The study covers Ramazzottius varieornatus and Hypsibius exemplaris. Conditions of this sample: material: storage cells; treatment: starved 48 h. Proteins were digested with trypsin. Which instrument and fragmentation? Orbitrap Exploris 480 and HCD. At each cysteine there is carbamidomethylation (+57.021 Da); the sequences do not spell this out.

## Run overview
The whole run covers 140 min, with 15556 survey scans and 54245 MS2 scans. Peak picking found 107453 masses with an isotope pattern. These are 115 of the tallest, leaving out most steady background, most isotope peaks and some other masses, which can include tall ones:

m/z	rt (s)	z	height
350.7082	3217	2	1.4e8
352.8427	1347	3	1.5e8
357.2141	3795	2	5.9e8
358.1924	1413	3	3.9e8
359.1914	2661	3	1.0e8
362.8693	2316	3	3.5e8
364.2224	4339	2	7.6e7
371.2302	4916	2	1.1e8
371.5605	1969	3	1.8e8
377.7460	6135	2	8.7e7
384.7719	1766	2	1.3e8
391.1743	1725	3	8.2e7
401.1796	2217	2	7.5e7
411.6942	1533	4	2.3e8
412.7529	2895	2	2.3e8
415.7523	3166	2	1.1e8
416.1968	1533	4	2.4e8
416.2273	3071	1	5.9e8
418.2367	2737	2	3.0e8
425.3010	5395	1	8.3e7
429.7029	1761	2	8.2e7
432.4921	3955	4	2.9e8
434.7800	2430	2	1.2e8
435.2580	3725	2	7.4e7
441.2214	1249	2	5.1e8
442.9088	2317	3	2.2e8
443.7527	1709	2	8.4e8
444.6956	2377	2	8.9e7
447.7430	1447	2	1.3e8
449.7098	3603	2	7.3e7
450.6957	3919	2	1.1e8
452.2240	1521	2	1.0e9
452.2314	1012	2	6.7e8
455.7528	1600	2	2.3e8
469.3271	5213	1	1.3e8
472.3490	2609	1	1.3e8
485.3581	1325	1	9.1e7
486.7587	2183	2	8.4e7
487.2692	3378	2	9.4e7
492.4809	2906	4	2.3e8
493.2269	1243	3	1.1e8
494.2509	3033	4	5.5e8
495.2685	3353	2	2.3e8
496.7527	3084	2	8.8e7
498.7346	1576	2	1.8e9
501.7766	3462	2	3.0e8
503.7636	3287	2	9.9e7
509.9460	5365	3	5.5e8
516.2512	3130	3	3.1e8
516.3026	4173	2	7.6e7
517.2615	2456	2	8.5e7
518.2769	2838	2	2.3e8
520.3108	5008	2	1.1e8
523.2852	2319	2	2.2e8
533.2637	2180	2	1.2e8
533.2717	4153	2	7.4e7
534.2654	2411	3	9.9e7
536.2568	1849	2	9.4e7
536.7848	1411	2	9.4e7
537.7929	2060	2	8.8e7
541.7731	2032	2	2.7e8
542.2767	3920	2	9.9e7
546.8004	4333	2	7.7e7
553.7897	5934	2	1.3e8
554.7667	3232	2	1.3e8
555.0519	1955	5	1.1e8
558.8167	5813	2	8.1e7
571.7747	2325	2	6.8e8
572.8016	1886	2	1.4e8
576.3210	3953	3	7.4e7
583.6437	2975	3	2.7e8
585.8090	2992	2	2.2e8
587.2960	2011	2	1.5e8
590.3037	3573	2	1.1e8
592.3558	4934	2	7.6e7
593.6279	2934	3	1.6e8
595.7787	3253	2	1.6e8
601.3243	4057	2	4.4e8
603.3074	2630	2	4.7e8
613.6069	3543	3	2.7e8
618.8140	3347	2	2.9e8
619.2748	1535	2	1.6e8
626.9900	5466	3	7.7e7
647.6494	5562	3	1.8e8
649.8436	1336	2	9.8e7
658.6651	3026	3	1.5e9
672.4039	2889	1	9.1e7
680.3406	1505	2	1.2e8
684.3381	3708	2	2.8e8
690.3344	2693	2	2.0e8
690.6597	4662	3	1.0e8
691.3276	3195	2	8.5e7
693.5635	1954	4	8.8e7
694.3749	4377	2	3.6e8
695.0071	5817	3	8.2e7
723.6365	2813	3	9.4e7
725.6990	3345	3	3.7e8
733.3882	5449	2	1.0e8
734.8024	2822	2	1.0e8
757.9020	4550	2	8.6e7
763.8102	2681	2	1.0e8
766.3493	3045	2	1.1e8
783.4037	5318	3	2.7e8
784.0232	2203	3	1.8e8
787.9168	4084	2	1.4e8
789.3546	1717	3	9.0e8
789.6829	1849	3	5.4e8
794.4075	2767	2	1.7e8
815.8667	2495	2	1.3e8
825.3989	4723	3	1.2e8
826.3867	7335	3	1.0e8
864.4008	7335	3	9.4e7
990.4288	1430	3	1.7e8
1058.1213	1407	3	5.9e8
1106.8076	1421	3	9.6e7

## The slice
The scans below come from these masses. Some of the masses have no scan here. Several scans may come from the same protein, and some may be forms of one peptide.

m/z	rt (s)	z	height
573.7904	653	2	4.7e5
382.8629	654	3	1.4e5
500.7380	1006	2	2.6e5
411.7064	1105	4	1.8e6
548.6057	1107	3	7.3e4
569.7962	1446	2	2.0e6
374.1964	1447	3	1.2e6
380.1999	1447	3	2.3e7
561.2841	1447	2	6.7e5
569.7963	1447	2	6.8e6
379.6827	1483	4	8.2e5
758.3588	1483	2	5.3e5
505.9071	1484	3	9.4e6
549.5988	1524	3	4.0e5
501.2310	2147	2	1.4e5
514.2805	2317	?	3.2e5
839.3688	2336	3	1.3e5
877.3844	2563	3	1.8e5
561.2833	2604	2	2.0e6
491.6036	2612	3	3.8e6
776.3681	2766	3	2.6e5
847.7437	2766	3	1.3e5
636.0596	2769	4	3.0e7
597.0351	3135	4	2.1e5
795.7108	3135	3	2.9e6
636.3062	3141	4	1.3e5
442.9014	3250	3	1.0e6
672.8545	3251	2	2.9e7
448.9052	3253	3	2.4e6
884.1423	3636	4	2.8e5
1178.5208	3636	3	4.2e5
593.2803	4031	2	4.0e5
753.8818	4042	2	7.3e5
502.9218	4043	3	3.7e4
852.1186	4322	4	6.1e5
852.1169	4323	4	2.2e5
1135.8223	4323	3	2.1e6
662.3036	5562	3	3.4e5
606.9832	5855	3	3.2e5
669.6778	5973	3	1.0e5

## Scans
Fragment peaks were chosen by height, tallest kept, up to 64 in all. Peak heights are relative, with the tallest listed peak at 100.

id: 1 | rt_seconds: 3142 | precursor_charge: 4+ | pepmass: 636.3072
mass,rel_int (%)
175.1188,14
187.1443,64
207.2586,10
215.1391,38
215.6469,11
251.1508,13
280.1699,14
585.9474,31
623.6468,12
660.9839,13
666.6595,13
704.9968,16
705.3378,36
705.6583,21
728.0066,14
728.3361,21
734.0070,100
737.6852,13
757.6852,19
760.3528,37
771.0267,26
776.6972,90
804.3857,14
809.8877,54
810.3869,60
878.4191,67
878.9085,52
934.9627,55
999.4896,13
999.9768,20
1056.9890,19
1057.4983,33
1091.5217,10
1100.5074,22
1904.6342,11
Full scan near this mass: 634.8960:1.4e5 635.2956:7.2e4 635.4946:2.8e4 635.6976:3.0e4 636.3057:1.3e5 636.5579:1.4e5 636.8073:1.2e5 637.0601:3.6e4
Peak annotations: 175.1188: y1; 187.1443: a2; 215.1391: b2; 215.6469: y3 2+; 251.1508: LH internal; 280.1699: y4 2+; 585.9474: y14 3+; 623.6468: y15 3+; 666.6595: y16 3+; 704.9968: y17 3+; 705.3378: y17 3+ isotope; 734.0070: y18 3+; 757.6852: y19 3+; 760.3528: y12 2+; 776.6972: y20 3+; 809.8877: y13 2+; 810.3869: y21 3+; 878.4191: y14 2+; 934.9627: y15 2+; 999.4896: y16 2+; 1056.9890: y17 2+; 1057.4983: y17 2+ isotope; 1091.5217: y18-H2O 2+; 1100.5074: y18 2+
Putative peptide: ITGASN(deam)ELHVEETEQQSEEVRR
Estimated confidence: 0.90
Source protein: CAHS16 (RvY_18645-1, A0A1D1W6J1)

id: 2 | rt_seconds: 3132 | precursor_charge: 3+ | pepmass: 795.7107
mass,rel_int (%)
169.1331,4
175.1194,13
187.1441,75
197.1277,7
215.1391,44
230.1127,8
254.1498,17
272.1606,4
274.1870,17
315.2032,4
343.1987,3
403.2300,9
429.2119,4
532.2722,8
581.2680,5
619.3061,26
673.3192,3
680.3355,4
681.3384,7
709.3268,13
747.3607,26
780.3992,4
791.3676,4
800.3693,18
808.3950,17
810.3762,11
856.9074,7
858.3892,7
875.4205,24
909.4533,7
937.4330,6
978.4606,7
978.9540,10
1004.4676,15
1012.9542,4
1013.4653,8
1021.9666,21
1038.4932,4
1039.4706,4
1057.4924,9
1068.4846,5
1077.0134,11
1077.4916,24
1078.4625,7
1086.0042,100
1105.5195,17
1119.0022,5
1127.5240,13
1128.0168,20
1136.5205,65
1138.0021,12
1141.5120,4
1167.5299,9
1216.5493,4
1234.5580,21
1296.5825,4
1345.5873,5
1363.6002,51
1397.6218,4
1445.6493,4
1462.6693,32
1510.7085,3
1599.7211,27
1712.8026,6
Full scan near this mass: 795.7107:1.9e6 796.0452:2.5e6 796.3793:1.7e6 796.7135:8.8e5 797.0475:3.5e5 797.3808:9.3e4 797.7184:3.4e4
Compared with scan 1, this peptide measures about 157.09 Da lighter. Shared peaks include scan 1's b2 and y1. Shifted by that mass, divided by the ion's charge: that scan's y17 2+ to 978.4606 (y16 2+ here), y18 2+ to 1021.9666 (y17 2+ here).
Peak annotations: 175.1194: y1; 187.1441: a2; 197.1277: b2-H2O; 215.1391: b2; 230.1127: TGA internal; 254.1498: b3-H2O; 272.1606: b3; 274.1870: y2; 315.2032: a4; 343.1987: b4; 403.2300: y3; 429.2119: y7-H2O 2+; 532.2722: y4; 619.3061: y5; 673.3192: b7; 747.3607: y6; 791.3676: y13-H2O 2+; 800.3693: y13 2+; 856.9074: y14 2+; 858.3892: y7-NH3; 875.4205: y7; 978.4606: y16 2+; 978.9540: y16 2+ isotope; 1004.4676: y8; 1012.9542: y17-H2O 2+; 1013.4653: y17-NH3 2+; 1021.9666: y17 2+; 1057.4924: y18 2+; 1077.4916: y19-NH3 2+; 1086.0042: y19 2+; 1105.5195: y9; 1127.5240: y20-H2O 2+; 1128.0168: y20-NH3 2+; 1136.5205: y20 2+; 1216.5493: y10-H2O; 1234.5580: y10; 1345.5873: y11-H2O; 1363.6002: y11; 1445.6493: y12-NH3; 1462.6693: y12; 1510.7085: b14; 1599.7211: y13; 1712.8026: y14
Putative peptide: ITGASNELHVEETEQQSEEVR
Estimated confidence: 0.99
Source protein: CAHS16 (RvY_18645-1, A0A1D1W6J1)

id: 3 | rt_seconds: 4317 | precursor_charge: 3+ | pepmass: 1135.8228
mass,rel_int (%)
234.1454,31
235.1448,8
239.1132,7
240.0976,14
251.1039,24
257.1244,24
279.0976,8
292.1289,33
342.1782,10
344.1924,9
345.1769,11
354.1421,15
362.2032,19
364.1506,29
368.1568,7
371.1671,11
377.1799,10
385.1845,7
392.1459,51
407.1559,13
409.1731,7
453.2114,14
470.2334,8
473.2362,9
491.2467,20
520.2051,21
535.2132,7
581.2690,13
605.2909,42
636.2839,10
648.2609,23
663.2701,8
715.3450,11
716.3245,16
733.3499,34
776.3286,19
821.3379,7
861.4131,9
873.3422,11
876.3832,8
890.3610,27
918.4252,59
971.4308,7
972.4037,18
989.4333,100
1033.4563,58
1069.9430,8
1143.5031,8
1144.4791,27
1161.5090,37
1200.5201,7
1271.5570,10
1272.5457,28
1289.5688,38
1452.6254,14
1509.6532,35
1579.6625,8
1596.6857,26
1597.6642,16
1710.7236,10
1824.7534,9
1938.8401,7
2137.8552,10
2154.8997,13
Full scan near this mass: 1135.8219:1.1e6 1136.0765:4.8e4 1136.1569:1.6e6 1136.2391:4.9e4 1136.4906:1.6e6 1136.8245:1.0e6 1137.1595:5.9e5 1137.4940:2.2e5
Peak annotations: 234.1454: y2; 251.1039: DY-CO internal; 257.1244: QQ internal; 279.0976: DY internal; 292.1289: YQ internal; 342.1782: QNV internal; 344.1924: y3-H2O; 345.1769: y3-NH3; 362.2032: y3; 364.1506: a3; 371.1671: QQN internal; 377.1799: NVY internal; 385.1845: QQQ internal; 392.1459: b3; 407.1559: DYQ internal; 470.2334: QQNV internal; 473.2362: y4-H2O; 491.2467: y4; 520.2051: b4; 535.2132: DYQQ internal; 581.2690: y10 2+; 605.2909: y5; 636.2839: y11-H2O 2+; 648.2609: b5; 715.3450: y6-H2O; 716.3245: y6-NH3; 733.3499: y6; 776.3286: b6; 861.4131: y7; 873.3422: b7-NH3; 890.3610: b7; 918.4252: y8; 971.4308: b8-H2O; 972.4037: b8-NH3; 989.4333: b8; 1033.4563: y9; 1143.5031: y10-H2O; 1144.4791: y10-NH3; 1161.5090: y10; 1200.5201: y21-NH3 2+; 1271.5570: y11-H2O; 1272.5457: y11-NH3; 1289.5688: y11; 1452.6254: y12; 1509.6532: y13; 1579.6625: y14-NH3; 1596.6857: y14; 1710.7236: y15; 1824.7534: y16; 1938.8401: y17; 2137.8552: y19-NH3; 2154.8997: y19
Putative peptide: (ac)-ADYQQQNVYVSENNNSGYQQDGQQNEQSK
Estimated confidence: 0.99
Source protein: CAHS16 (RvY_18645-1, A0A1D1W6J1)

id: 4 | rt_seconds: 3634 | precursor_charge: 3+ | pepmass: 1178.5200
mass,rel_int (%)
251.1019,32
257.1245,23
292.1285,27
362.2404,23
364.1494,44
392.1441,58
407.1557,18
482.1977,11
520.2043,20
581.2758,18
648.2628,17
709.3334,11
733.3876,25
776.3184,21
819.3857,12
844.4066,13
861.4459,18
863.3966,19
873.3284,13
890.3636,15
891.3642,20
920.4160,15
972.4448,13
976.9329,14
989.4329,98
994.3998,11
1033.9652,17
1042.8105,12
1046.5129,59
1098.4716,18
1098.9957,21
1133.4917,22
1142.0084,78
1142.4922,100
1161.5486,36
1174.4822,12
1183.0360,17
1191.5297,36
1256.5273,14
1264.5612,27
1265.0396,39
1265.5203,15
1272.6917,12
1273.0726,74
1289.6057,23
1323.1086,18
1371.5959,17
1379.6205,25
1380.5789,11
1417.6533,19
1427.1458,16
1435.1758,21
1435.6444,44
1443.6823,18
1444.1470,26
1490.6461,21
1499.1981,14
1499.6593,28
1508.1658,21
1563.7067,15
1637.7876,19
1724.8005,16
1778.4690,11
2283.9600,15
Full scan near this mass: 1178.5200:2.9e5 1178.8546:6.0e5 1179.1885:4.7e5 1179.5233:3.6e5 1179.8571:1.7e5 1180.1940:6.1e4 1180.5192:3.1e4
Compared with scan 3, the neutral mass is about 128.09 Da heavier. Recurring here: that scan's b3, b4, b5, b6, b7 and b8. Shifted by that mass: that scan's y2 to 362.2404 (y3 here), y5 to 733.3876 (y6 here), y6 to 861.4459 (y7 here), y8 to 1046.5129 (y9 here), y9 to 1161.5486 (y10 here).
Peak annotations: 257.1245: QQ internal; 292.1285: YQ internal; 362.2404: y3; 364.1494: a3; 392.1441: b3; 407.1557: DYQ internal; 520.2043: b4; 581.2758: y10 2+; 648.2628: b5; 709.3334: y12 2+; 733.3876: y6; 776.3184: b6; 819.3857: y14 2+; 844.4066: y7-NH3; 861.4459: y7; 873.3284: b7-NH3; 890.3636: b7; 976.9329: y17 2+; 989.4329: b8; 1033.9652: y18 2+; 1046.5129: y9; 1098.4716: y19 2+; 1133.4917: y20-NH3 2+; 1142.0084: y20 2+; 1161.5486: y10; 1183.0360: y21-NH3 2+; 1191.5297: y21 2+; 1264.5612: y22-NH3 2+; 1273.0726: y22 2+; 1289.6057: y11; 1379.6205: y24 2+; 1417.6533: y12; 1563.7067: y13-NH3; 1724.8005: y15
Putative peptide: (ac)-ADYQQQNVYVSENNNSGYQQDGQQNEQSKK
Estimated confidence: 0.99
Source protein: CAHS16 (RvY_18645-1, A0A1D1W6J1)

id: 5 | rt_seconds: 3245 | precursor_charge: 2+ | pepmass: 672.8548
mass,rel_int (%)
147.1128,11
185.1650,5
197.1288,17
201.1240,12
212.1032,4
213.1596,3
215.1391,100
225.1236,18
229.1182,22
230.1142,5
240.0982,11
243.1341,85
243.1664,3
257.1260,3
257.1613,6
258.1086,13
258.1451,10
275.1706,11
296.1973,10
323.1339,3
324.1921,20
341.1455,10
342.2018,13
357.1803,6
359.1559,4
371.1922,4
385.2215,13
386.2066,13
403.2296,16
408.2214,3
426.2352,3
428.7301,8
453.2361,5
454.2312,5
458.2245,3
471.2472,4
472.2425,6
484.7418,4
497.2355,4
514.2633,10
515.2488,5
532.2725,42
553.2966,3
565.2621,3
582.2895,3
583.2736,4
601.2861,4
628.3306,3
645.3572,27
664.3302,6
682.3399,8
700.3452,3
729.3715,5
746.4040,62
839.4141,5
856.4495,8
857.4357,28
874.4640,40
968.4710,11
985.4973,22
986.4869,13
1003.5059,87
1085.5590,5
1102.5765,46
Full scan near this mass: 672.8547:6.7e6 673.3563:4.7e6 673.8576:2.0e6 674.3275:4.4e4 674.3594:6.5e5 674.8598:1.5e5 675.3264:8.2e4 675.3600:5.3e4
Peak annotations: 147.1128: y1; 185.1650: LV-CO internal; 201.1240: VE-CO internal; 212.1032: QT-H2O internal; 213.1596: LV internal; 215.1391: a2; 225.1236: b2-H2O; 229.1182: VE internal; 230.1142: QT internal; 240.0982: EQ-H2O internal; 243.1341: b2; 257.1260: QQ internal; 257.1613: y2-H2O; 258.1086: EQ internal; 258.1451: y2-NH3; 275.1706: y2; 324.1921: b3-H2O; 341.1455: EQT-H2O internal; 342.2018: b3; 359.1559: EQT internal; 371.1922: IEQ internal; 385.2215: y3-H2O; 386.2066: y3-NH3; 403.2296: y3; 428.7301: y7-H2O 2+; 453.2361: b4-H2O; 458.2245: VEQT internal; 471.2472: b4; 472.2425: EQTI internal; 514.2633: y4-H2O; 515.2488: y4-NH3; 532.2725: y4; 628.3306: y5-NH3; 645.3572: y5; 682.3399: b6-H2O; 700.3452: b6; 729.3715: y6-NH3; 746.4040: y6; 856.4495: y7-H2O; 857.4357: y7-NH3; 874.4640: y7; 985.4973: y8-H2O; 986.4869: y8-NH3; 1003.5059: y8; 1102.5765: y9
Putative peptide: ELVEQTIEQQK
Estimated confidence: 0.99
Source protein: CAHS16 (RvY_18645-1, A0A1D1W6J1)

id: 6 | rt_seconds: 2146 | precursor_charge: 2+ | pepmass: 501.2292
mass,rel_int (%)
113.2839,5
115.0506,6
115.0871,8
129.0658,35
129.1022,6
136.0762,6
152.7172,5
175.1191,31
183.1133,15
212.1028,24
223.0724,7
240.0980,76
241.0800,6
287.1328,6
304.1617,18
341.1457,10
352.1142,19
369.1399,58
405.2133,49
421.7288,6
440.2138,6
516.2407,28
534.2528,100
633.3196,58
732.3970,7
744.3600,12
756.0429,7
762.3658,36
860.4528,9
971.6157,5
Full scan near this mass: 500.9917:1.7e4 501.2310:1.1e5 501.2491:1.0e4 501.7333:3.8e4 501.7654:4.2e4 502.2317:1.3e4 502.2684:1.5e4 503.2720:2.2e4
Peak annotations: 175.1191: y1; 212.1028: a2; 223.0724: b2-NH3; 240.0980: b2; 287.1328: y2-NH3; 304.1617: y2; 341.1457: a3; 352.1142: b3-NH3; 369.1399: b3; 405.2133: y3; 516.2407: y4-H2O; 534.2528: y4; 633.3196: y5; 744.3600: y6-H2O; 762.3658: y6
Putative peptide: (pyro)-QQEVETER
Estimated confidence: 0.99
Source protein: CAHS16 (RvY_18645-1, A0A1D1W6J1)

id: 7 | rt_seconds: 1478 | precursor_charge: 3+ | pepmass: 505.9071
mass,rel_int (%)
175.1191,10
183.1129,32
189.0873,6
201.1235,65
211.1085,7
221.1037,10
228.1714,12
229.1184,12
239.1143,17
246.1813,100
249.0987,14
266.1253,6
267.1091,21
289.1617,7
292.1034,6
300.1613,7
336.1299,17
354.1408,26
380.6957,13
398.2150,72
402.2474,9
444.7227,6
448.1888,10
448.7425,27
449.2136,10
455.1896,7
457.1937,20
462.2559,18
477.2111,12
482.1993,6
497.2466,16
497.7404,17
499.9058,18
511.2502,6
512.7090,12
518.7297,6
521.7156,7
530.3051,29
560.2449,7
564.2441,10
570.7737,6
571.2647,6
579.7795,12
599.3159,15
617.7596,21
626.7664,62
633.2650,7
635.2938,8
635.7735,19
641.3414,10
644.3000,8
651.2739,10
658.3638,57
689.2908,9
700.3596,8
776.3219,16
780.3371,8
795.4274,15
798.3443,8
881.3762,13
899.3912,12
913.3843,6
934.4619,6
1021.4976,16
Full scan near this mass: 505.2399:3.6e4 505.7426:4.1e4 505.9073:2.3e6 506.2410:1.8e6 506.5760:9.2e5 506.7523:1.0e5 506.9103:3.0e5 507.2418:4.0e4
Peak annotations: 201.1235: a2; 211.1085: b2-H2O; 221.1037: TH-H2O internal; 228.1714: y2-H2O; 229.1184: b2; 239.1143: TH internal; 246.1813: y2; 249.0987: EH-H2O internal; 267.1091: EH internal; 300.1613: y5 2+; 336.1299: EHS-H2O internal; 354.1408: EHS internal; 455.1896: THTD internal; 462.2559: y4; 477.2111: b4-H2O; 499.9058: prec-H2O 3+; 511.2502: y9 2+; 518.7297: b9-H2O 2+; 564.2441: b5-H2O; 570.7737: y10-H2O 2+; 571.2647: y10-NH3 2+; 579.7795: y10 2+; 599.3159: y5; 626.7664: b11-H2O 2+; 635.2938: y11-H2O 2+; 635.7735: b11 2+; 644.3000: y11 2+; 651.2739: b6-H2O; 700.3596: y6; 798.3443: b7-H2O; 899.3912: b8-H2O; 934.4619: y8; 1021.4976: y9
Putative peptide: EVEHSSFTHTDVK
Estimated confidence: 0.99
Source protein: CAHS16 (RvY_18645-1, A0A1D1W6J1)

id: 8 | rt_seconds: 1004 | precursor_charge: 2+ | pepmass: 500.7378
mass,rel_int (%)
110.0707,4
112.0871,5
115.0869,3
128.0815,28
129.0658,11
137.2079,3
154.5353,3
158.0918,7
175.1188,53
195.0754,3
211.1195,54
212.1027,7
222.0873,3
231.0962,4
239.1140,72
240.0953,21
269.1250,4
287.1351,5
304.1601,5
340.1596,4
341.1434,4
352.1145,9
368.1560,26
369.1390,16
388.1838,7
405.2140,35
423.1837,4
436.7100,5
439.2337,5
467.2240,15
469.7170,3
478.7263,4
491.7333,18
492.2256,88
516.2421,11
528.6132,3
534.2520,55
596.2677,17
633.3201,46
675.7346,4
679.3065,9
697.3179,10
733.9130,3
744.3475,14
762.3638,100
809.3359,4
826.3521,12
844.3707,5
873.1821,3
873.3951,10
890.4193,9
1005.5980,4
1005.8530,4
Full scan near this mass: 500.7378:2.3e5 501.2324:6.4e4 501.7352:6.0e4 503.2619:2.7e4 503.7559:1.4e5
Peak annotations: nothing assigned
Putative peptide: unknown

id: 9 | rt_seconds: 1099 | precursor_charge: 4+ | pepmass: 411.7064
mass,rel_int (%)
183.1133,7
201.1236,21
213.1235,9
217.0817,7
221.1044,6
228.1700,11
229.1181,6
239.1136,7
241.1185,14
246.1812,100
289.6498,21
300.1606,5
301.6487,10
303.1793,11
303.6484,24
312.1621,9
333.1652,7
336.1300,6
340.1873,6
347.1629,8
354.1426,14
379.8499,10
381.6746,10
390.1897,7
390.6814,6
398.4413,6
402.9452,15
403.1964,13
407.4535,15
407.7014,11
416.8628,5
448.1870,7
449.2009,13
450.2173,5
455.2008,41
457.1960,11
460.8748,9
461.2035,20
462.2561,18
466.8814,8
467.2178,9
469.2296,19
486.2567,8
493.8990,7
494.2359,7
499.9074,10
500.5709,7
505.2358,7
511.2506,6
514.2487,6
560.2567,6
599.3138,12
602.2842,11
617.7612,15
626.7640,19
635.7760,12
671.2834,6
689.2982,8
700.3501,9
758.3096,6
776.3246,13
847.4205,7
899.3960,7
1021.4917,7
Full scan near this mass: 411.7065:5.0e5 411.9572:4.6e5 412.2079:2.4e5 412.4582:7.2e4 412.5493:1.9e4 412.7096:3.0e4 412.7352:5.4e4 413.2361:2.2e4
Against scan 7, this peptide measures about 128.10 Da heavier. The peaks in common include that scan's y2, y4, y5, y5 2+, y9 and y9 2+.
Peak annotations: 201.1236: EV-CO internal; 217.0817: TD internal; 221.1044: TH-H2O internal; 228.1700: y2-H2O; 229.1181: EV internal; 239.1136: TH internal; 241.1185: b2-NH3; 246.1812: y2; 300.1606: y5 2+; 303.6484: b5-NH3 2+; 312.1621: b5 2+; 336.1300: EHS-H2O internal; 340.1873: b3-NH3; 347.1629: b6-NH3 2+; 354.1426: EHS internal; 390.1897: b7-H2O 2+; 390.6814: b7-NH3 2+; 407.4535: prec-NH3 4+; 407.7014: prec-NH3 4+ isotope; 462.2561: y4; 466.8814: b12 3+; 467.2178: b12 3+ isotope; 469.2296: b4-NH3; 486.2567: b4; 499.9074: b13 3+; 511.2506: y9 2+; 514.2487: b9-H2O 2+; 599.3138: y5; 847.4205: y7; 1021.4917: y9
Putative peptide: KEVEHSSFTHTDVK
Estimated confidence: 0.99
Source protein: CAHS16 (RvY_18645-1, A0A1D1W6J1)

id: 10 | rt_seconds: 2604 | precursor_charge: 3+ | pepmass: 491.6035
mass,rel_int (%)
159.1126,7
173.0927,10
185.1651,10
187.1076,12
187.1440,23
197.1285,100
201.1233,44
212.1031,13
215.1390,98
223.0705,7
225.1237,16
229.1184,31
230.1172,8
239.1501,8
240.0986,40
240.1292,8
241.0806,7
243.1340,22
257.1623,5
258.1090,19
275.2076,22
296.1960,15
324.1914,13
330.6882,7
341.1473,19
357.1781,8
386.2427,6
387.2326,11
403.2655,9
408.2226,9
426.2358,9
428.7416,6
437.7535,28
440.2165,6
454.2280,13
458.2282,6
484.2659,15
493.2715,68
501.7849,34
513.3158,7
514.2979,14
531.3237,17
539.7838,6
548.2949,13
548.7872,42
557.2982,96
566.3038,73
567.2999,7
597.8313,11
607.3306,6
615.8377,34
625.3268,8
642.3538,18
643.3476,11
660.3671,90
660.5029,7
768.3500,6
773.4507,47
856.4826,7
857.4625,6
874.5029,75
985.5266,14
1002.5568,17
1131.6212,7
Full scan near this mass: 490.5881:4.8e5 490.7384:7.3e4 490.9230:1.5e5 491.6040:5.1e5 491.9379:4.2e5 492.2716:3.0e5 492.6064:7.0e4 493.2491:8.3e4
Relative to scan 5, this peptide measures about 128.09 Da heavier. Shared peaks include scan 5's b2. Moved by the same mass: that scan's y1 to 275.2076 (y2 here), y2 to 403.2655 (y3 here), y3 to 531.3237 (y4 here), y4 to 660.3671 (y5 here), y5 to 773.4507 (y6 here).
Peak annotations: 201.1233: VE-CO internal; 215.1390: a2; 225.1237: b2-H2O; 229.1184: VE internal; 240.0986: EQ-H2O internal; 243.1340: b2; 257.1623: QK internal; 258.1090: EQ internal; 275.2076: y2; 324.1914: b3-H2O; 330.6882: y5 2+; 357.1781: VEQ internal; 386.2427: y3-NH3; 387.2326: y6 2+; 403.2655: y3; 437.7535: y7 2+; 458.2282: VEQT internal; 493.2715: y8-NH3 2+; 501.7849: y8 2+; 513.3158: y4-H2O; 514.2979: y4-NH3; 531.3237: y4; 557.2982: y9-H2O 2+; 566.3038: y9 2+; 607.3306: y10-NH3 2+; 615.8377: y10 2+; 642.3538: y5-H2O; 660.3671: y5; 773.4507: y6; 856.4826: y7-H2O; 874.5029: y7; 985.5266: y8-NH3; 1002.5568: y8
Putative peptide: ELVEQTIEQQKK
Estimated confidence: 0.99
Source protein: CAHS16 (RvY_18645-1, A0A1D1W6J1)

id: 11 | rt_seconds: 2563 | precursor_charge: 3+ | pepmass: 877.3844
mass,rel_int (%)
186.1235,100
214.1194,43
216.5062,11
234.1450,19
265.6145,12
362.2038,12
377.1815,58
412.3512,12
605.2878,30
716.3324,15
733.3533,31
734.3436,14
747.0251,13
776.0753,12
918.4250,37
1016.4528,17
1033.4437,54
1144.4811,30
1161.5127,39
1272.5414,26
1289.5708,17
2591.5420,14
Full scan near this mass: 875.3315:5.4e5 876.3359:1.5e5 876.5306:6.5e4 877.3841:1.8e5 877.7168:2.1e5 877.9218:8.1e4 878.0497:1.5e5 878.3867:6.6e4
Relative to scan 3, this peptide measures about 775.32 Da lighter. The peaks in common include that scan's y2, y3, y5, y6, y8, y10 and y11. Moved by the same mass: that scan's b8 to 214.1194 (b2 here).
Peak annotations: 186.1235: a2; 214.1194: b2; 234.1450: y2; 362.2038: y3; 377.1815: b3; 605.2878: y5; 733.3533: y6; 918.4250: y8; 1144.4811: y10-NH3; 1161.5127: y10; 1272.5414: y11-NH3; 1289.5708: y11
Putative peptide: NVYVSENNNSGYQQDGQQNEQSK
Estimated confidence: 0.90
Source protein: CAHS16 (RvY_18645-1, A0A1D1W6J1)

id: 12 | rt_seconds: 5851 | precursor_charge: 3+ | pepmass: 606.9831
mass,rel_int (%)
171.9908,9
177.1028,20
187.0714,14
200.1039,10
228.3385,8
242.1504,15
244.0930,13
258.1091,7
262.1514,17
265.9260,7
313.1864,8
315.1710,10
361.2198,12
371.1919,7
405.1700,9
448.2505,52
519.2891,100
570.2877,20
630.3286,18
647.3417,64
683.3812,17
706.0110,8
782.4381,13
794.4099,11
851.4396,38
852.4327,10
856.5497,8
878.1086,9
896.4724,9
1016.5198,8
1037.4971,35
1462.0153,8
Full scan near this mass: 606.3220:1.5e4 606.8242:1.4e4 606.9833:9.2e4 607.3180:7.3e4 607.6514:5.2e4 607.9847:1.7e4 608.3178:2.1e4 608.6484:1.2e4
Peak annotations: 187.0714: GE internal; 200.1039: AQ internal; 242.1504: b3; 244.0930: GEG internal; 258.1091: QE internal; 262.1514: y2; 313.1864: b4; 315.1710: y6-H2O 2+; 361.2198: y3; 371.1919: QEL internal; 448.2505: y4; 519.2891: y5; 570.2877: b6; 630.3286: y6-NH3; 647.3417: y6; 683.3812: b7; 782.4381: b8; 794.4099: y7; 851.4396: y8; 1037.4971: y10
Putative peptide: AGLAQELVGEGFQASVSR
Estimated confidence: 0.99
Source protein: CAHS16 (RvY_18645-1, A0A1D1W6J1) (or a close relative)

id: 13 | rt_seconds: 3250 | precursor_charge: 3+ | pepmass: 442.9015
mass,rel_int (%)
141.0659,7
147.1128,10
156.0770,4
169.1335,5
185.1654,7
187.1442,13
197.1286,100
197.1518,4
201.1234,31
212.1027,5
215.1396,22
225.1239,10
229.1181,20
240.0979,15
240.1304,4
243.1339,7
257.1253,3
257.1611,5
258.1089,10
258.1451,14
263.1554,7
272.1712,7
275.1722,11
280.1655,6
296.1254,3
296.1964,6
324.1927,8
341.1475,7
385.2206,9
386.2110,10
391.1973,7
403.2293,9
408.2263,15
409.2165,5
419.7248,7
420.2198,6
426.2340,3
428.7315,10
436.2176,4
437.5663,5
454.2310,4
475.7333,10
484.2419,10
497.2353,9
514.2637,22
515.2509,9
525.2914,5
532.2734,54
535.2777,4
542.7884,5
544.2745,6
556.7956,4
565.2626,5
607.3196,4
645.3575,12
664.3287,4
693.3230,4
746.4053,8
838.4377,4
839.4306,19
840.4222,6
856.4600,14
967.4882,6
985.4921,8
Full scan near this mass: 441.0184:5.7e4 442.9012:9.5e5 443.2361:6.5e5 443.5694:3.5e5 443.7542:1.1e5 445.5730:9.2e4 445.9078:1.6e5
Compared with scan 5, the neutral mass is about 18.01 Da lighter. Shared peaks include that scan's b2, y1, y2, y3, y4 and y5. Shifted by that mass: scan 5's y7 to 856.4600, y8 to 985.4921.
Peak annotations: 147.1128: y1; 169.1335: T(-h2o)I-CO internal; 197.1286: T(-h2o)I internal; 201.1234: VE-CO internal; 212.1027: QT(-h2o) internal; 215.1396: a2; 225.1239: b2-H2O; 229.1181: VE internal; 240.0979: EQ-H2O internal; 243.1339: b2; 257.1253: QQ internal; 257.1611: y2-H2O; 258.1089: EQ internal; 258.1451: y2-NH3; 275.1722: y2; 324.1927: b3-H2O; 341.1475: EQT(-h2o) internal; 385.2206: y3-H2O; 403.2293: y3; 419.7248: y7-H2O 2+; 420.2198: y7-NH3 2+; 428.7315: y7 2+; 454.2310: EQT(-h2o)I internal; 484.2419: y8-H2O 2+; 514.2637: y4-H2O; 515.2509: y4-NH3; 532.2734: y4; 542.7884: y9 2+; 645.3575: y5; 664.3287: b6-H2O; 838.4377: y7-H2O; 839.4306: y7-NH3; 856.4600: y7; 967.4882: y8-H2O; 985.4921: y8
Putative peptide: ELVEQT(-h2o)IEQQK
Estimated confidence: 0.60
Next best: something else [0.40]
Source protein: CAHS16 (RvY_18645-1, A0A1D1W6J1), if the peptide is right

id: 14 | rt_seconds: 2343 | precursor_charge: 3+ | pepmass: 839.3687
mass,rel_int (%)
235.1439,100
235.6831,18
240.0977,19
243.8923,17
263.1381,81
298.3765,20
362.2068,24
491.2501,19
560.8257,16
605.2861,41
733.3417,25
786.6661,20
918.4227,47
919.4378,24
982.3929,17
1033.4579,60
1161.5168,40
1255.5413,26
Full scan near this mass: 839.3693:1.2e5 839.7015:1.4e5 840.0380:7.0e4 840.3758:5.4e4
Compared with scan 11, the neutral mass is about 114.05 Da lighter. The peaks in common include scan 11's y5, y6, y8 and y10. Moved by the same mass: scan 11's b3 to 263.1381 (b2 here).
Peak annotations: 235.1439: a2; 263.1381: b2; 362.2068: b3; 491.2501: y4; 605.2861: y5; 733.3417: y6; 918.4227: y8; 1033.4579: y9; 1161.5168: y10
Putative peptide: VYVSENNNSGYQQDGQQNEQSK
Estimated confidence: 0.90
Source protein: CAHS16 (RvY_18645-1, A0A1D1W6J1)

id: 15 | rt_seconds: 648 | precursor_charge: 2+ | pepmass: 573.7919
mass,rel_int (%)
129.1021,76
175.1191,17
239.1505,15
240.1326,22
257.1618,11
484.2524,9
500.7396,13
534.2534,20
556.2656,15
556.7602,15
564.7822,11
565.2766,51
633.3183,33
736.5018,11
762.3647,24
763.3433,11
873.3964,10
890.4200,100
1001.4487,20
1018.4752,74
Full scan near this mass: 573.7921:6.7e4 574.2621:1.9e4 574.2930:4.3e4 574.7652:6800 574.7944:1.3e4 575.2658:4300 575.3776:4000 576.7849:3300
Compared with scan 6, this peptide measures about 145.13 Da heavier. The peaks in common include that scan's y1, y4, y5 and y6.
Peak annotations: 175.1191: y1; 239.1505: b2-H2O; 240.1326: b2-NH3; 257.1618: b2; 500.7396: y8-H2O 2+; 534.2534: y4; 564.7822: prec-H2O 2+; 565.2766: prec-NH3 2+; 633.3183: y5; 762.3647: y6; 873.3964: y7-NH3; 890.4200: y7; 1001.4487: y8-NH3; 1018.4752: y8
Putative peptide: KQQEVETER
Estimated confidence: 0.99
Source protein: CAHS16 (RvY_18645-1, A0A1D1W6J1)

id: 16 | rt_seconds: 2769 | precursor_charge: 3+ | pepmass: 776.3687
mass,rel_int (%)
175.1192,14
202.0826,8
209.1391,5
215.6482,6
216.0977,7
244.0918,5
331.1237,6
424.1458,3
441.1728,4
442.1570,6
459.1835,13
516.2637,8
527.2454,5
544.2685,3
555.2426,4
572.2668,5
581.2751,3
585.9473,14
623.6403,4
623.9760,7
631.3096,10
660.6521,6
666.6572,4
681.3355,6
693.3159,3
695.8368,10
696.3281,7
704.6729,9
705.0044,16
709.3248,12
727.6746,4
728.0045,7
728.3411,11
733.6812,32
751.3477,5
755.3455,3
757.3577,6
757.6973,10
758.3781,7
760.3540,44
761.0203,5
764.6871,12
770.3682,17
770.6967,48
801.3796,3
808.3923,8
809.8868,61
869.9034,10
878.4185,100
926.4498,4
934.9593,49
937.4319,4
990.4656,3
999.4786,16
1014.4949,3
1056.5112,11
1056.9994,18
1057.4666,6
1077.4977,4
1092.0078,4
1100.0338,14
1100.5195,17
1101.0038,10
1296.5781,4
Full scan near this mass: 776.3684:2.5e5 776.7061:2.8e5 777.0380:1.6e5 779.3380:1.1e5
Against scan 1, this peptide measures about 215.12 Da lighter. Shared peaks include scan 1's y1, y3 2+, y12 2+, y13 2+, y14 2+, y15 2+ and y16 2+.
Peak annotations: 175.1192: y1; 202.0826: SN internal; 215.6482: y3 2+; 216.0977: b3; 244.0918: NE internal; 331.1237: SNE internal; 441.1728: b5-H2O; 442.1570: b5-NH3; 459.1835: b5; 516.2637: y8 2+; 544.2685: a6; 555.2426: b6-NH3; 572.2668: b6; 631.3096: y10 2+; 681.3355: a7; 695.8368: y11 2+; 704.6729: y17 3+; 705.0044: y17 3+ isotope; 709.3248: b7; 733.6812: y18 3+; 751.3477: y12-H2O 2+; 757.3577: y19 3+; 757.6973: y19 3+ isotope; 758.3781: y6-NH3; 760.3540: y12 2+; 770.3682: prec-H2O 3+; 770.6967: prec-NH3 3+; 801.3796: y13-NH3 2+; 808.3923: b8; 809.8868: y13 2+; 869.9034: y14-NH3 2+; 878.4185: y14 2+; 926.4498: y15-NH3 2+; 934.9593: y15 2+; 937.4319: b9; 990.4656: y16-H2O 2+; 999.4786: y16 2+; 1014.4949: y8-NH3; 1056.5112: y17 2+; 1296.5781: b12
Putative peptide: GASNELHVEETEQQSEEVRR
Estimated confidence: 0.99
Source protein: CAHS16 (RvY_18645-1, A0A1D1W6J1)

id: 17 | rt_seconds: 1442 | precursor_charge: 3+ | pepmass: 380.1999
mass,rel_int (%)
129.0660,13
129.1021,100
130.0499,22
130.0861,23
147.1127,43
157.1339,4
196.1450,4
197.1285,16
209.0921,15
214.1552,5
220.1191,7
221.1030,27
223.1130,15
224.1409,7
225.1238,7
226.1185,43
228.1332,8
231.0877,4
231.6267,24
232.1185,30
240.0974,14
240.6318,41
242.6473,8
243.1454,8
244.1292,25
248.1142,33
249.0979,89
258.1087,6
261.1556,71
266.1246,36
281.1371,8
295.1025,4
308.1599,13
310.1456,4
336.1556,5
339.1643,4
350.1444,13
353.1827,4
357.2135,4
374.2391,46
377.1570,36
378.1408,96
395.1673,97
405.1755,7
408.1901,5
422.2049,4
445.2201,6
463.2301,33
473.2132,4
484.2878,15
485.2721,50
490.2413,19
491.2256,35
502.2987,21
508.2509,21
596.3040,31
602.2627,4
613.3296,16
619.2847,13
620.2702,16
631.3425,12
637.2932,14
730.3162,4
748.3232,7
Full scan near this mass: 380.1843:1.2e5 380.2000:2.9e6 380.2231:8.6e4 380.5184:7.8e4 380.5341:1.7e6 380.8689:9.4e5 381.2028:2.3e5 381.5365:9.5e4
Peak annotations: 129.1021: y1-H2O; 130.0861: y1-NH3; 147.1127: y1; 228.1332: LN internal; 240.0974: EQ-H2O internal; 243.1454: y2-H2O; 244.1292: y2-NH3; 248.1142: b2-H2O; 249.0979: b2-NH3; 258.1087: EQ internal; 261.1556: y2; 266.1246: b2; 310.1456: b5-H2O 2+; 357.2135: y3-NH3; 374.2391: y3; 377.1570: b3-H2O; 378.1408: b3-NH3; 395.1673: b3; 484.2878: y4-H2O; 485.2721: y4-NH3; 490.2413: b4-H2O; 491.2256: b4-NH3; 502.2987: y4; 508.2509: b4; 613.3296: y5-H2O; 619.2847: b5-H2O; 620.2702: b5-NH3; 631.3425: y5; 637.2932: b5; 748.3232: b6-NH3
Putative peptide: QHEIEQLNK
Estimated confidence: 0.99
Source protein: CAHS16 (RvY_18645-1, A0A1D1W6J1)

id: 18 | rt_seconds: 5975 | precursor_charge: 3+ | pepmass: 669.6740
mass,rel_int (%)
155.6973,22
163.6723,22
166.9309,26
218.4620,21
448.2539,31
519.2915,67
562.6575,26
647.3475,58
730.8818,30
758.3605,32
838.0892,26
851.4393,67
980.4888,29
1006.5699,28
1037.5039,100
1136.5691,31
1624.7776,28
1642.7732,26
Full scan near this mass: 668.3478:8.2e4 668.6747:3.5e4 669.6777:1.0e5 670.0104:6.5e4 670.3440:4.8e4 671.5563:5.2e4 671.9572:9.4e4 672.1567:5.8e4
Against scan 12, the neutral mass is about 188.07 Da heavier. Recurring here: scan 12's y4, y5, y6, y8 and y10. Moved by the same mass: scan 12's b6 to 758.3605 (b8 here).
Peak annotations: 448.2539: y4; 519.2915: y5; 647.3475: y6; 758.3605: b8; 851.4393: y8; 980.4888: y9; 1037.5039: y10; 1136.5691: y11
Putative peptide: TSAGLAQELVGEGFQASVSR
Estimated confidence: 0.90
Source protein: CAHS16 (RvY_18645-1, A0A1D1W6J1)

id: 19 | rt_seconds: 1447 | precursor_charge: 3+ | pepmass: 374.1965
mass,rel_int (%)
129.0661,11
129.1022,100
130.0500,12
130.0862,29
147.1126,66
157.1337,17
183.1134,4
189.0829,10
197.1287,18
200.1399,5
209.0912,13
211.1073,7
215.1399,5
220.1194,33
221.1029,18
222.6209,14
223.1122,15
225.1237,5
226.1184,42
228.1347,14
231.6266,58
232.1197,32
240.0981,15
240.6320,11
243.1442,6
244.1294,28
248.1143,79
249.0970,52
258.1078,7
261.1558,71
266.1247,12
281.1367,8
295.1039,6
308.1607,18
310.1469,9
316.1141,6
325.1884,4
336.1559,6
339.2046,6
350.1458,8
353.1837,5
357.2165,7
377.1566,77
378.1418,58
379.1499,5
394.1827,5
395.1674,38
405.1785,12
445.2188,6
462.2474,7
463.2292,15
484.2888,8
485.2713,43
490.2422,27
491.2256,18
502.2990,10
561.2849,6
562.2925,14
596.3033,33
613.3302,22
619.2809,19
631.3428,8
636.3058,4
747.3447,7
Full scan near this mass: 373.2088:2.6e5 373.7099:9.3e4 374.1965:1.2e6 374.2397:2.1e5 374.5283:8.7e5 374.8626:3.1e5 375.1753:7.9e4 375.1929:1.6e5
Compared with scan 17, this peptide measures about 18.01 Da lighter. Shared peaks include that scan's b2, b3, y1, y2 and y4. Shifted by that mass: that scan's b5 to 619.2809, y5 to 613.3302.
Peak annotations: 129.1022: y1-H2O; 130.0862: y1-NH3; 147.1126: y1; 189.0829: b3-H2O 2+; 197.1287: IE(-h2o)-CO internal; 200.1399: LN-CO internal; 225.1237: IE(-h2o) internal; 228.1347: LN internal; 240.0981: E(-h2o)Q internal; 243.1442: y2-H2O; 244.1294: y2-NH3; 248.1143: b2-H2O; 249.0970: b2-NH3; 261.1558: y2; 266.1247: b2; 310.1469: b5 2+; 353.1837: IE(-h2o)Q internal; 357.2165: y3-NH3; 377.1566: b3-H2O; 378.1418: b3-NH3; 395.1674: b3; 484.2888: y4-H2O; 485.2713: y4-NH3; 490.2422: b4-H2O; 491.2256: b4-NH3; 502.2990: y4; 596.3033: y5-NH3; 613.3302: y5; 619.2809: b5; 747.3447: b6
Putative peptide: QHEIE(-h2o)QLNK
Estimated confidence: 0.90
Source protein: CAHS16 (RvY_18645-1, A0A1D1W6J1)

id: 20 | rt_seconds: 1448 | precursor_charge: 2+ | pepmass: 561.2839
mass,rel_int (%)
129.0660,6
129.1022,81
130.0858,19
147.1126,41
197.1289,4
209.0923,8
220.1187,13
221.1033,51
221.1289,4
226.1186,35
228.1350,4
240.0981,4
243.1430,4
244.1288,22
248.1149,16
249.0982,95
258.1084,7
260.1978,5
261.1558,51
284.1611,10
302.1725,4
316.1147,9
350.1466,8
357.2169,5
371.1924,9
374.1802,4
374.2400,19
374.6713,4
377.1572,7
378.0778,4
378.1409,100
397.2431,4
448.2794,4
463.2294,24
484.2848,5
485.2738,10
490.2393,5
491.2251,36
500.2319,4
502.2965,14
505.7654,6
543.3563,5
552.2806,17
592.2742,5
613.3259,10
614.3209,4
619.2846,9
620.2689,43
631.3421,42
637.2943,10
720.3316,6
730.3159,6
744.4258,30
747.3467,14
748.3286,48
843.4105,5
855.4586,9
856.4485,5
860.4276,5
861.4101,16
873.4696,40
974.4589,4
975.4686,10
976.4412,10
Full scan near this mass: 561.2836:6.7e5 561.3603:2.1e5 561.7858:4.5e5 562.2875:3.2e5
Against scan 17, this peptide measures about 17.02 Da lighter. Recurring here: scan 17's y1, y2, y3, y4 and y5. Moved by the same mass: that scan's b2 to 249.0982, b3 to 378.1409, b4 to 491.2251, b5 to 620.2689.
Peak annotations: 129.1022: y1-H2O; 130.0858: y1-NH3; 147.1126: y1; 221.1033: a2; 228.1350: LN internal; 240.0981: EQ-H2O internal; 243.1430: y4-NH3 2+; 244.1288: y2-NH3; 249.0982: b2; 258.1084: EQ internal; 261.1558: y2; 350.1466: a3; 357.2169: y3-NH3; 371.1924: IEQ internal; 374.2400: y3; 374.6713: b6 2+; 378.1409: b3; 463.2294: a4; 484.2848: y4-H2O; 485.2738: y4-NH3; 491.2251: b4; 500.2319: EIEQ internal; 502.2965: y4; 505.7654: y8 2+; 552.2806: prec-H2O 2+; 592.2742: a5; 613.3259: y5-H2O; 614.3209: y5-NH3; 620.2689: b5; 631.3421: y5; 720.3316: a6; 730.3159: b6-H2O; 744.4258: y6; 748.3286: b6; 855.4586: y7-H2O; 856.4485: y7-NH3; 861.4101: b7; 873.4696: y7
Putative peptide: (pyro)-QHEIEQLNK
Estimated confidence: 0.99
Source protein: CAHS16 (RvY_18645-1, A0A1D1W6J1)

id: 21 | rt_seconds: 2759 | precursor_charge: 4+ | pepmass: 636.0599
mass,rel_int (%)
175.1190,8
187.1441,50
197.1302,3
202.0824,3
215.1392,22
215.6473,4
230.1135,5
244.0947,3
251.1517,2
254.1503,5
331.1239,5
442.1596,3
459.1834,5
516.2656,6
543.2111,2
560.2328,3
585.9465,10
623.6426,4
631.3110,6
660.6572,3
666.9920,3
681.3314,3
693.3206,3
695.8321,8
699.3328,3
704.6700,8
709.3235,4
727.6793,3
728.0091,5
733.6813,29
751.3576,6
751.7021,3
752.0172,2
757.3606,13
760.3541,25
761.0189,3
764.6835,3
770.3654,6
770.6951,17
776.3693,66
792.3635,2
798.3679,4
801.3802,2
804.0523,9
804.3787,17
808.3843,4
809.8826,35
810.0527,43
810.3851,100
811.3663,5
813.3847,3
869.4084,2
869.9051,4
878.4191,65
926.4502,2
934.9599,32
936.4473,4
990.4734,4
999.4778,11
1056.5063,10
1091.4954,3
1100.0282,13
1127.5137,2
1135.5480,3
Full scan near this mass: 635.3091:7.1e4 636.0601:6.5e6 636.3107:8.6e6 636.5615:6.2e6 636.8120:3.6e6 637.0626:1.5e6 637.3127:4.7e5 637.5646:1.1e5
Relative to scan 1, this peptide measures about 0.99 Da lighter. The peaks in common include that scan's y3 2+, y12 2+, y13 2+, y14 2+, y14 3+, y15 2+, y15 3+ and y16 2+. Shifted by that mass, divided by the ion's charge: that scan's y17 2+ to 1056.5063, y17 3+ to 704.6700, y18 2+ to 1100.0282, y18 3+ to 733.6813, y19 3+ to 757.3606.
Peak annotations: 175.1190: y1; 187.1441: a2; 197.1302: b2-H2O; 202.0824: SN internal; 215.1392: b2; 215.6473: y3 2+; 230.1135: TGA internal; 244.0947: NE internal; 251.1517: LH internal; 254.1503: b3-H2O; 331.1239: SNE internal; 516.2656: y8 2+; 585.9465: y14 3+; 623.6426: y15 3+; 631.3110: y10 2+; 695.8321: y11 2+; 704.6700: y17 3+; 733.6813: y18 3+; 757.3606: y19 3+; 760.3541: y12 2+; 776.3693: y20 3+; 801.3802: y13-NH3 2+; 809.8826: y13 2+; 810.0527: y21 3+; 810.3851: y21 3+ isotope; 811.3663: b15-NH3 2+; 869.4084: y14-H2O 2+; 869.9051: y14-NH3 2+; 878.4191: y14 2+; 926.4502: y15-NH3 2+; 934.9599: y15 2+; 990.4734: y16-H2O 2+; 999.4778: y16 2+; 1056.5063: y17 2+; 1091.4954: y18-NH3 2+; 1100.0282: y18 2+
Putative peptide: ITGASNELHVEETEQQSEEVRR
Estimated confidence: 0.99
Source protein: CAHS16 (RvY_18645-1, A0A1D1W6J1)

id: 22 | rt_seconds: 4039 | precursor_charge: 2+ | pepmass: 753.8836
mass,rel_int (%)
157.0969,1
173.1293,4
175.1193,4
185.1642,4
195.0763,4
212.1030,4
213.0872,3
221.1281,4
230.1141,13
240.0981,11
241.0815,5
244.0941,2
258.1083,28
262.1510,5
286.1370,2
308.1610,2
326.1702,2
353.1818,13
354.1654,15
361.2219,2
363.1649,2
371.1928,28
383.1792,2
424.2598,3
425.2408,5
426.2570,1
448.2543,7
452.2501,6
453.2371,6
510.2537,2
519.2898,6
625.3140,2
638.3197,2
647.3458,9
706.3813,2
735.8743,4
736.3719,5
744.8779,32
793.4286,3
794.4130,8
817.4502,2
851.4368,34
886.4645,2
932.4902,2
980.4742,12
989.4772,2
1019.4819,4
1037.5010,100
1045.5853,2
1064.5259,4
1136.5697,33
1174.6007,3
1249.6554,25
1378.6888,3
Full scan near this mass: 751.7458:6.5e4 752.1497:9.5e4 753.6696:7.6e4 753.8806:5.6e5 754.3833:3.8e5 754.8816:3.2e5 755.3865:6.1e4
Relative to scan 12, this peptide measures about 312.17 Da lighter. Recurring here: that scan's y2, y3, y4, y5, y6, y7, y8 and y10. Shifted by that mass: that scan's b6 to 258.1083 (b2 here).
Peak annotations: 157.0969: VG internal; 175.1193: y1; 230.1141: a2; 240.0981: b2-H2O; 241.0815: b2-NH3; 244.0941: GEG internal; 258.1083: b2; 262.1510: y2; 353.1818: b3-H2O; 354.1654: b3-NH3; 361.2219: y3; 371.1928: b3; 448.2543: y4; 452.2501: b4-H2O; 453.2371: b4-NH3; 510.2537: b5-NH3; 519.2898: y5; 638.3197: b6-H2O; 647.3458: y6; 744.8779: prec-H2O 2+; 794.4130: y7; 851.4368: y8; 980.4742: y9; 1019.4819: y10-H2O; 1037.5010: y10; 1136.5697: y11; 1249.6554: y12; 1378.6888: y13
Putative peptide: QELVGEGFQASVSR
Estimated confidence: 0.99
Source protein: CAHS16 (RvY_18645-1, A0A1D1W6J1) (or a close relative)

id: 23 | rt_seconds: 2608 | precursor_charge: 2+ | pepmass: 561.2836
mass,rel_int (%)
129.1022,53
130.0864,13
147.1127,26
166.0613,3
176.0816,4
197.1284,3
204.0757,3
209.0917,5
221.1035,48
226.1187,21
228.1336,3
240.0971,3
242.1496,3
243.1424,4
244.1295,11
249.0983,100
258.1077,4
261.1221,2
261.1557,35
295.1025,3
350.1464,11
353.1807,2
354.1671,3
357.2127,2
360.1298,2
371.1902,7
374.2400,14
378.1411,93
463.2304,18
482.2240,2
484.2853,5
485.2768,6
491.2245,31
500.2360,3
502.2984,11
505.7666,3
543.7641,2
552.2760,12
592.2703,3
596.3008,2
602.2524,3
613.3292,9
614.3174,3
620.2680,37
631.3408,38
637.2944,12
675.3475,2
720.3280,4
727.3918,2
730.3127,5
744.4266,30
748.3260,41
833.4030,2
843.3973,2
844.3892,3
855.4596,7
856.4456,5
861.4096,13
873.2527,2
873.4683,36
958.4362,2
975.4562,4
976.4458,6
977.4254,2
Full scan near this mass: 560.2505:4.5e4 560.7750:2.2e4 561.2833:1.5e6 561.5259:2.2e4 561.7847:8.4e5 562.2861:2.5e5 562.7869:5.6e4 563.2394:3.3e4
The same precursor as scan 20, but 19 min later. Recurring here: that scan's y1, y2, y3, y4, y5, y6, y7 and y8 2+.
Peak annotations: 129.1022: y1-H2O; 130.0864: y1-NH3; 147.1127: y1; 221.1035: a2; 228.1336: LN internal; 240.0971: EQ-H2O internal; 242.1496: QL internal; 243.1424: y4-NH3 2+; 244.1295: y2-NH3; 249.0983: b2; 258.1077: EQ internal; 261.1557: y2; 350.1464: a3; 353.1807: IEQ-H2O internal; 357.2127: y3-NH3; 360.1298: b3-H2O; 371.1902: IEQ internal; 374.2400: y3; 378.1411: b3; 463.2304: a4; 484.2853: y4-H2O; 485.2768: y4-NH3; 491.2245: b4; 500.2360: EIEQ internal; 502.2984: y4; 505.7666: y8 2+; 552.2760: prec-H2O 2+; 592.2703: a5; 602.2524: b5-H2O; 613.3292: y5-H2O; 614.3174: y5-NH3; 620.2680: b5; 631.3408: y5; 720.3280: a6; 727.3918: y6-NH3; 730.3127: b6-H2O; 744.4266: y6; 748.3260: b6; 843.3973: b7-H2O; 844.3892: b7-NH3; 855.4596: y7-H2O; 856.4456: y7-NH3; 861.4096: b7; 873.4683: y7; 975.4562: b8
Putative peptide: (pyro)-QHEIEQLNK
Estimated confidence: 0.99
Source protein: CAHS16 (RvY_18645-1, A0A1D1W6J1)

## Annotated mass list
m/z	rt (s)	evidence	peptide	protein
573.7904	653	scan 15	KQQEVETER	CAHS16 (A0A1D1W6J1)
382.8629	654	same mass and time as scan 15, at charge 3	KQQEVETER	CAHS16 (A0A1D1W6J1)
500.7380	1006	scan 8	unknown	-
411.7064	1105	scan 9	KEVEHSSFTHTDVK	CAHS16 (A0A1D1W6J1)
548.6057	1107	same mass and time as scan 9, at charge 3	KEVEHSSFTHTDVK	CAHS16 (A0A1D1W6J1)
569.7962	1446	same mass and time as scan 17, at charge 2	QHEIEQLNK	CAHS16 (A0A1D1W6J1)
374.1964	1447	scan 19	QHEIE(-h2o)QLNK	CAHS16 (A0A1D1W6J1)
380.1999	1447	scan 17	QHEIEQLNK	CAHS16 (A0A1D1W6J1)
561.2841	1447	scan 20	(pyro)-QHEIEQLNK	CAHS16 (A0A1D1W6J1)
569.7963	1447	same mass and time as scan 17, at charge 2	QHEIEQLNK	CAHS16 (A0A1D1W6J1)
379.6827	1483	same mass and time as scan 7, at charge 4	EVEHSSFTHTDVK	CAHS16 (A0A1D1W6J1)
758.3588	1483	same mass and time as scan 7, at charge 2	EVEHSSFTHTDVK	CAHS16 (A0A1D1W6J1)
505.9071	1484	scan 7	EVEHSSFTHTDVK	CAHS16 (A0A1D1W6J1)
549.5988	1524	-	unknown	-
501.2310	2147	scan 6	(pyro)-QQEVETER	CAHS16 (A0A1D1W6J1)
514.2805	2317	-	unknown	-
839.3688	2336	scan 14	VYVSENNNSGYQQDGQQNEQSK	CAHS16 (A0A1D1W6J1)
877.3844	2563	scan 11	NVYVSENNNSGYQQDGQQNEQSK	CAHS16 (A0A1D1W6J1)
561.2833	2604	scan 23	(pyro)-QHEIEQLNK	CAHS16 (A0A1D1W6J1)
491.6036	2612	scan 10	ELVEQTIEQQKK	CAHS16 (A0A1D1W6J1)
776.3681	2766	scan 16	GASNELHVEETEQQSEEVRR	CAHS16 (A0A1D1W6J1)
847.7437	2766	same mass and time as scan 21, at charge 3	ITGASNELHVEETEQQSEEVRR	CAHS16 (A0A1D1W6J1)
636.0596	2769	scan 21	ITGASNELHVEETEQQSEEVRR	CAHS16 (A0A1D1W6J1)
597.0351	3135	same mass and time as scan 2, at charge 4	ITGASNELHVEETEQQSEEVR	CAHS16 (A0A1D1W6J1)
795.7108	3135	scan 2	ITGASNELHVEETEQQSEEVR	CAHS16 (A0A1D1W6J1)
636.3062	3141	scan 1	ITGASN(deam)ELHVEETEQQSEEVRR	CAHS16 (A0A1D1W6J1)
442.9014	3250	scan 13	ELVEQT(-h2o)IEQQK (uncertain)	CAHS16 (A0A1D1W6J1), if the peptide is right
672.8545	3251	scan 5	ELVEQTIEQQK	CAHS16 (A0A1D1W6J1)
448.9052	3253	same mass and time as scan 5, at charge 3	ELVEQTIEQQK	CAHS16 (A0A1D1W6J1)
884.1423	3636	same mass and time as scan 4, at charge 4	(ac)-ADYQQQNVYVSENNNSGYQQDGQQNEQSKK	CAHS16 (A0A1D1W6J1)
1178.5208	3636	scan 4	(ac)-ADYQQQNVYVSENNNSGYQQDGQQNEQSKK	CAHS16 (A0A1D1W6J1)
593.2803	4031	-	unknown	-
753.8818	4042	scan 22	QELVGEGFQASVSR	CAHS16 (A0A1D1W6J1) (or a close relative)
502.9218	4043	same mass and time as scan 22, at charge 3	QELVGEGFQASVSR	CAHS16 (A0A1D1W6J1) (or a close relative)
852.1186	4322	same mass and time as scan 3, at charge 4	(ac)-ADYQQQNVYVSENNNSGYQQDGQQNEQSK	CAHS16 (A0A1D1W6J1)
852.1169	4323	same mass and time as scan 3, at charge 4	(ac)-ADYQQQNVYVSENNNSGYQQDGQQNEQSK	CAHS16 (A0A1D1W6J1)
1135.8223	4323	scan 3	(ac)-ADYQQQNVYVSENNNSGYQQDGQQNEQSK	CAHS16 (A0A1D1W6J1)
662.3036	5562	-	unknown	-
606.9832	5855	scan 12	AGLAQELVGEGFQASVSR	CAHS16 (A0A1D1W6J1) (or a close relative)
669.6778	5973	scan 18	TSAGLAQELVGEGFQASVSR	CAHS16 (A0A1D1W6J1)

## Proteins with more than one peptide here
- Scans 1, 2, 3, 4, 5, 6, 7, 9, 10, 11, 12, 14, 15, 16, 17, 18, 19, 20, 21, 22 and 23: 17 peptides of CAHS16 (RvY_18645-1, A0A1D1W6J1). These scans cover residues 2-44, 57-98, 104-112, 127-135 and 153-164 of its 228 residues. 2 of the peptides could also come from a close relative. Scan 13 may belong here too.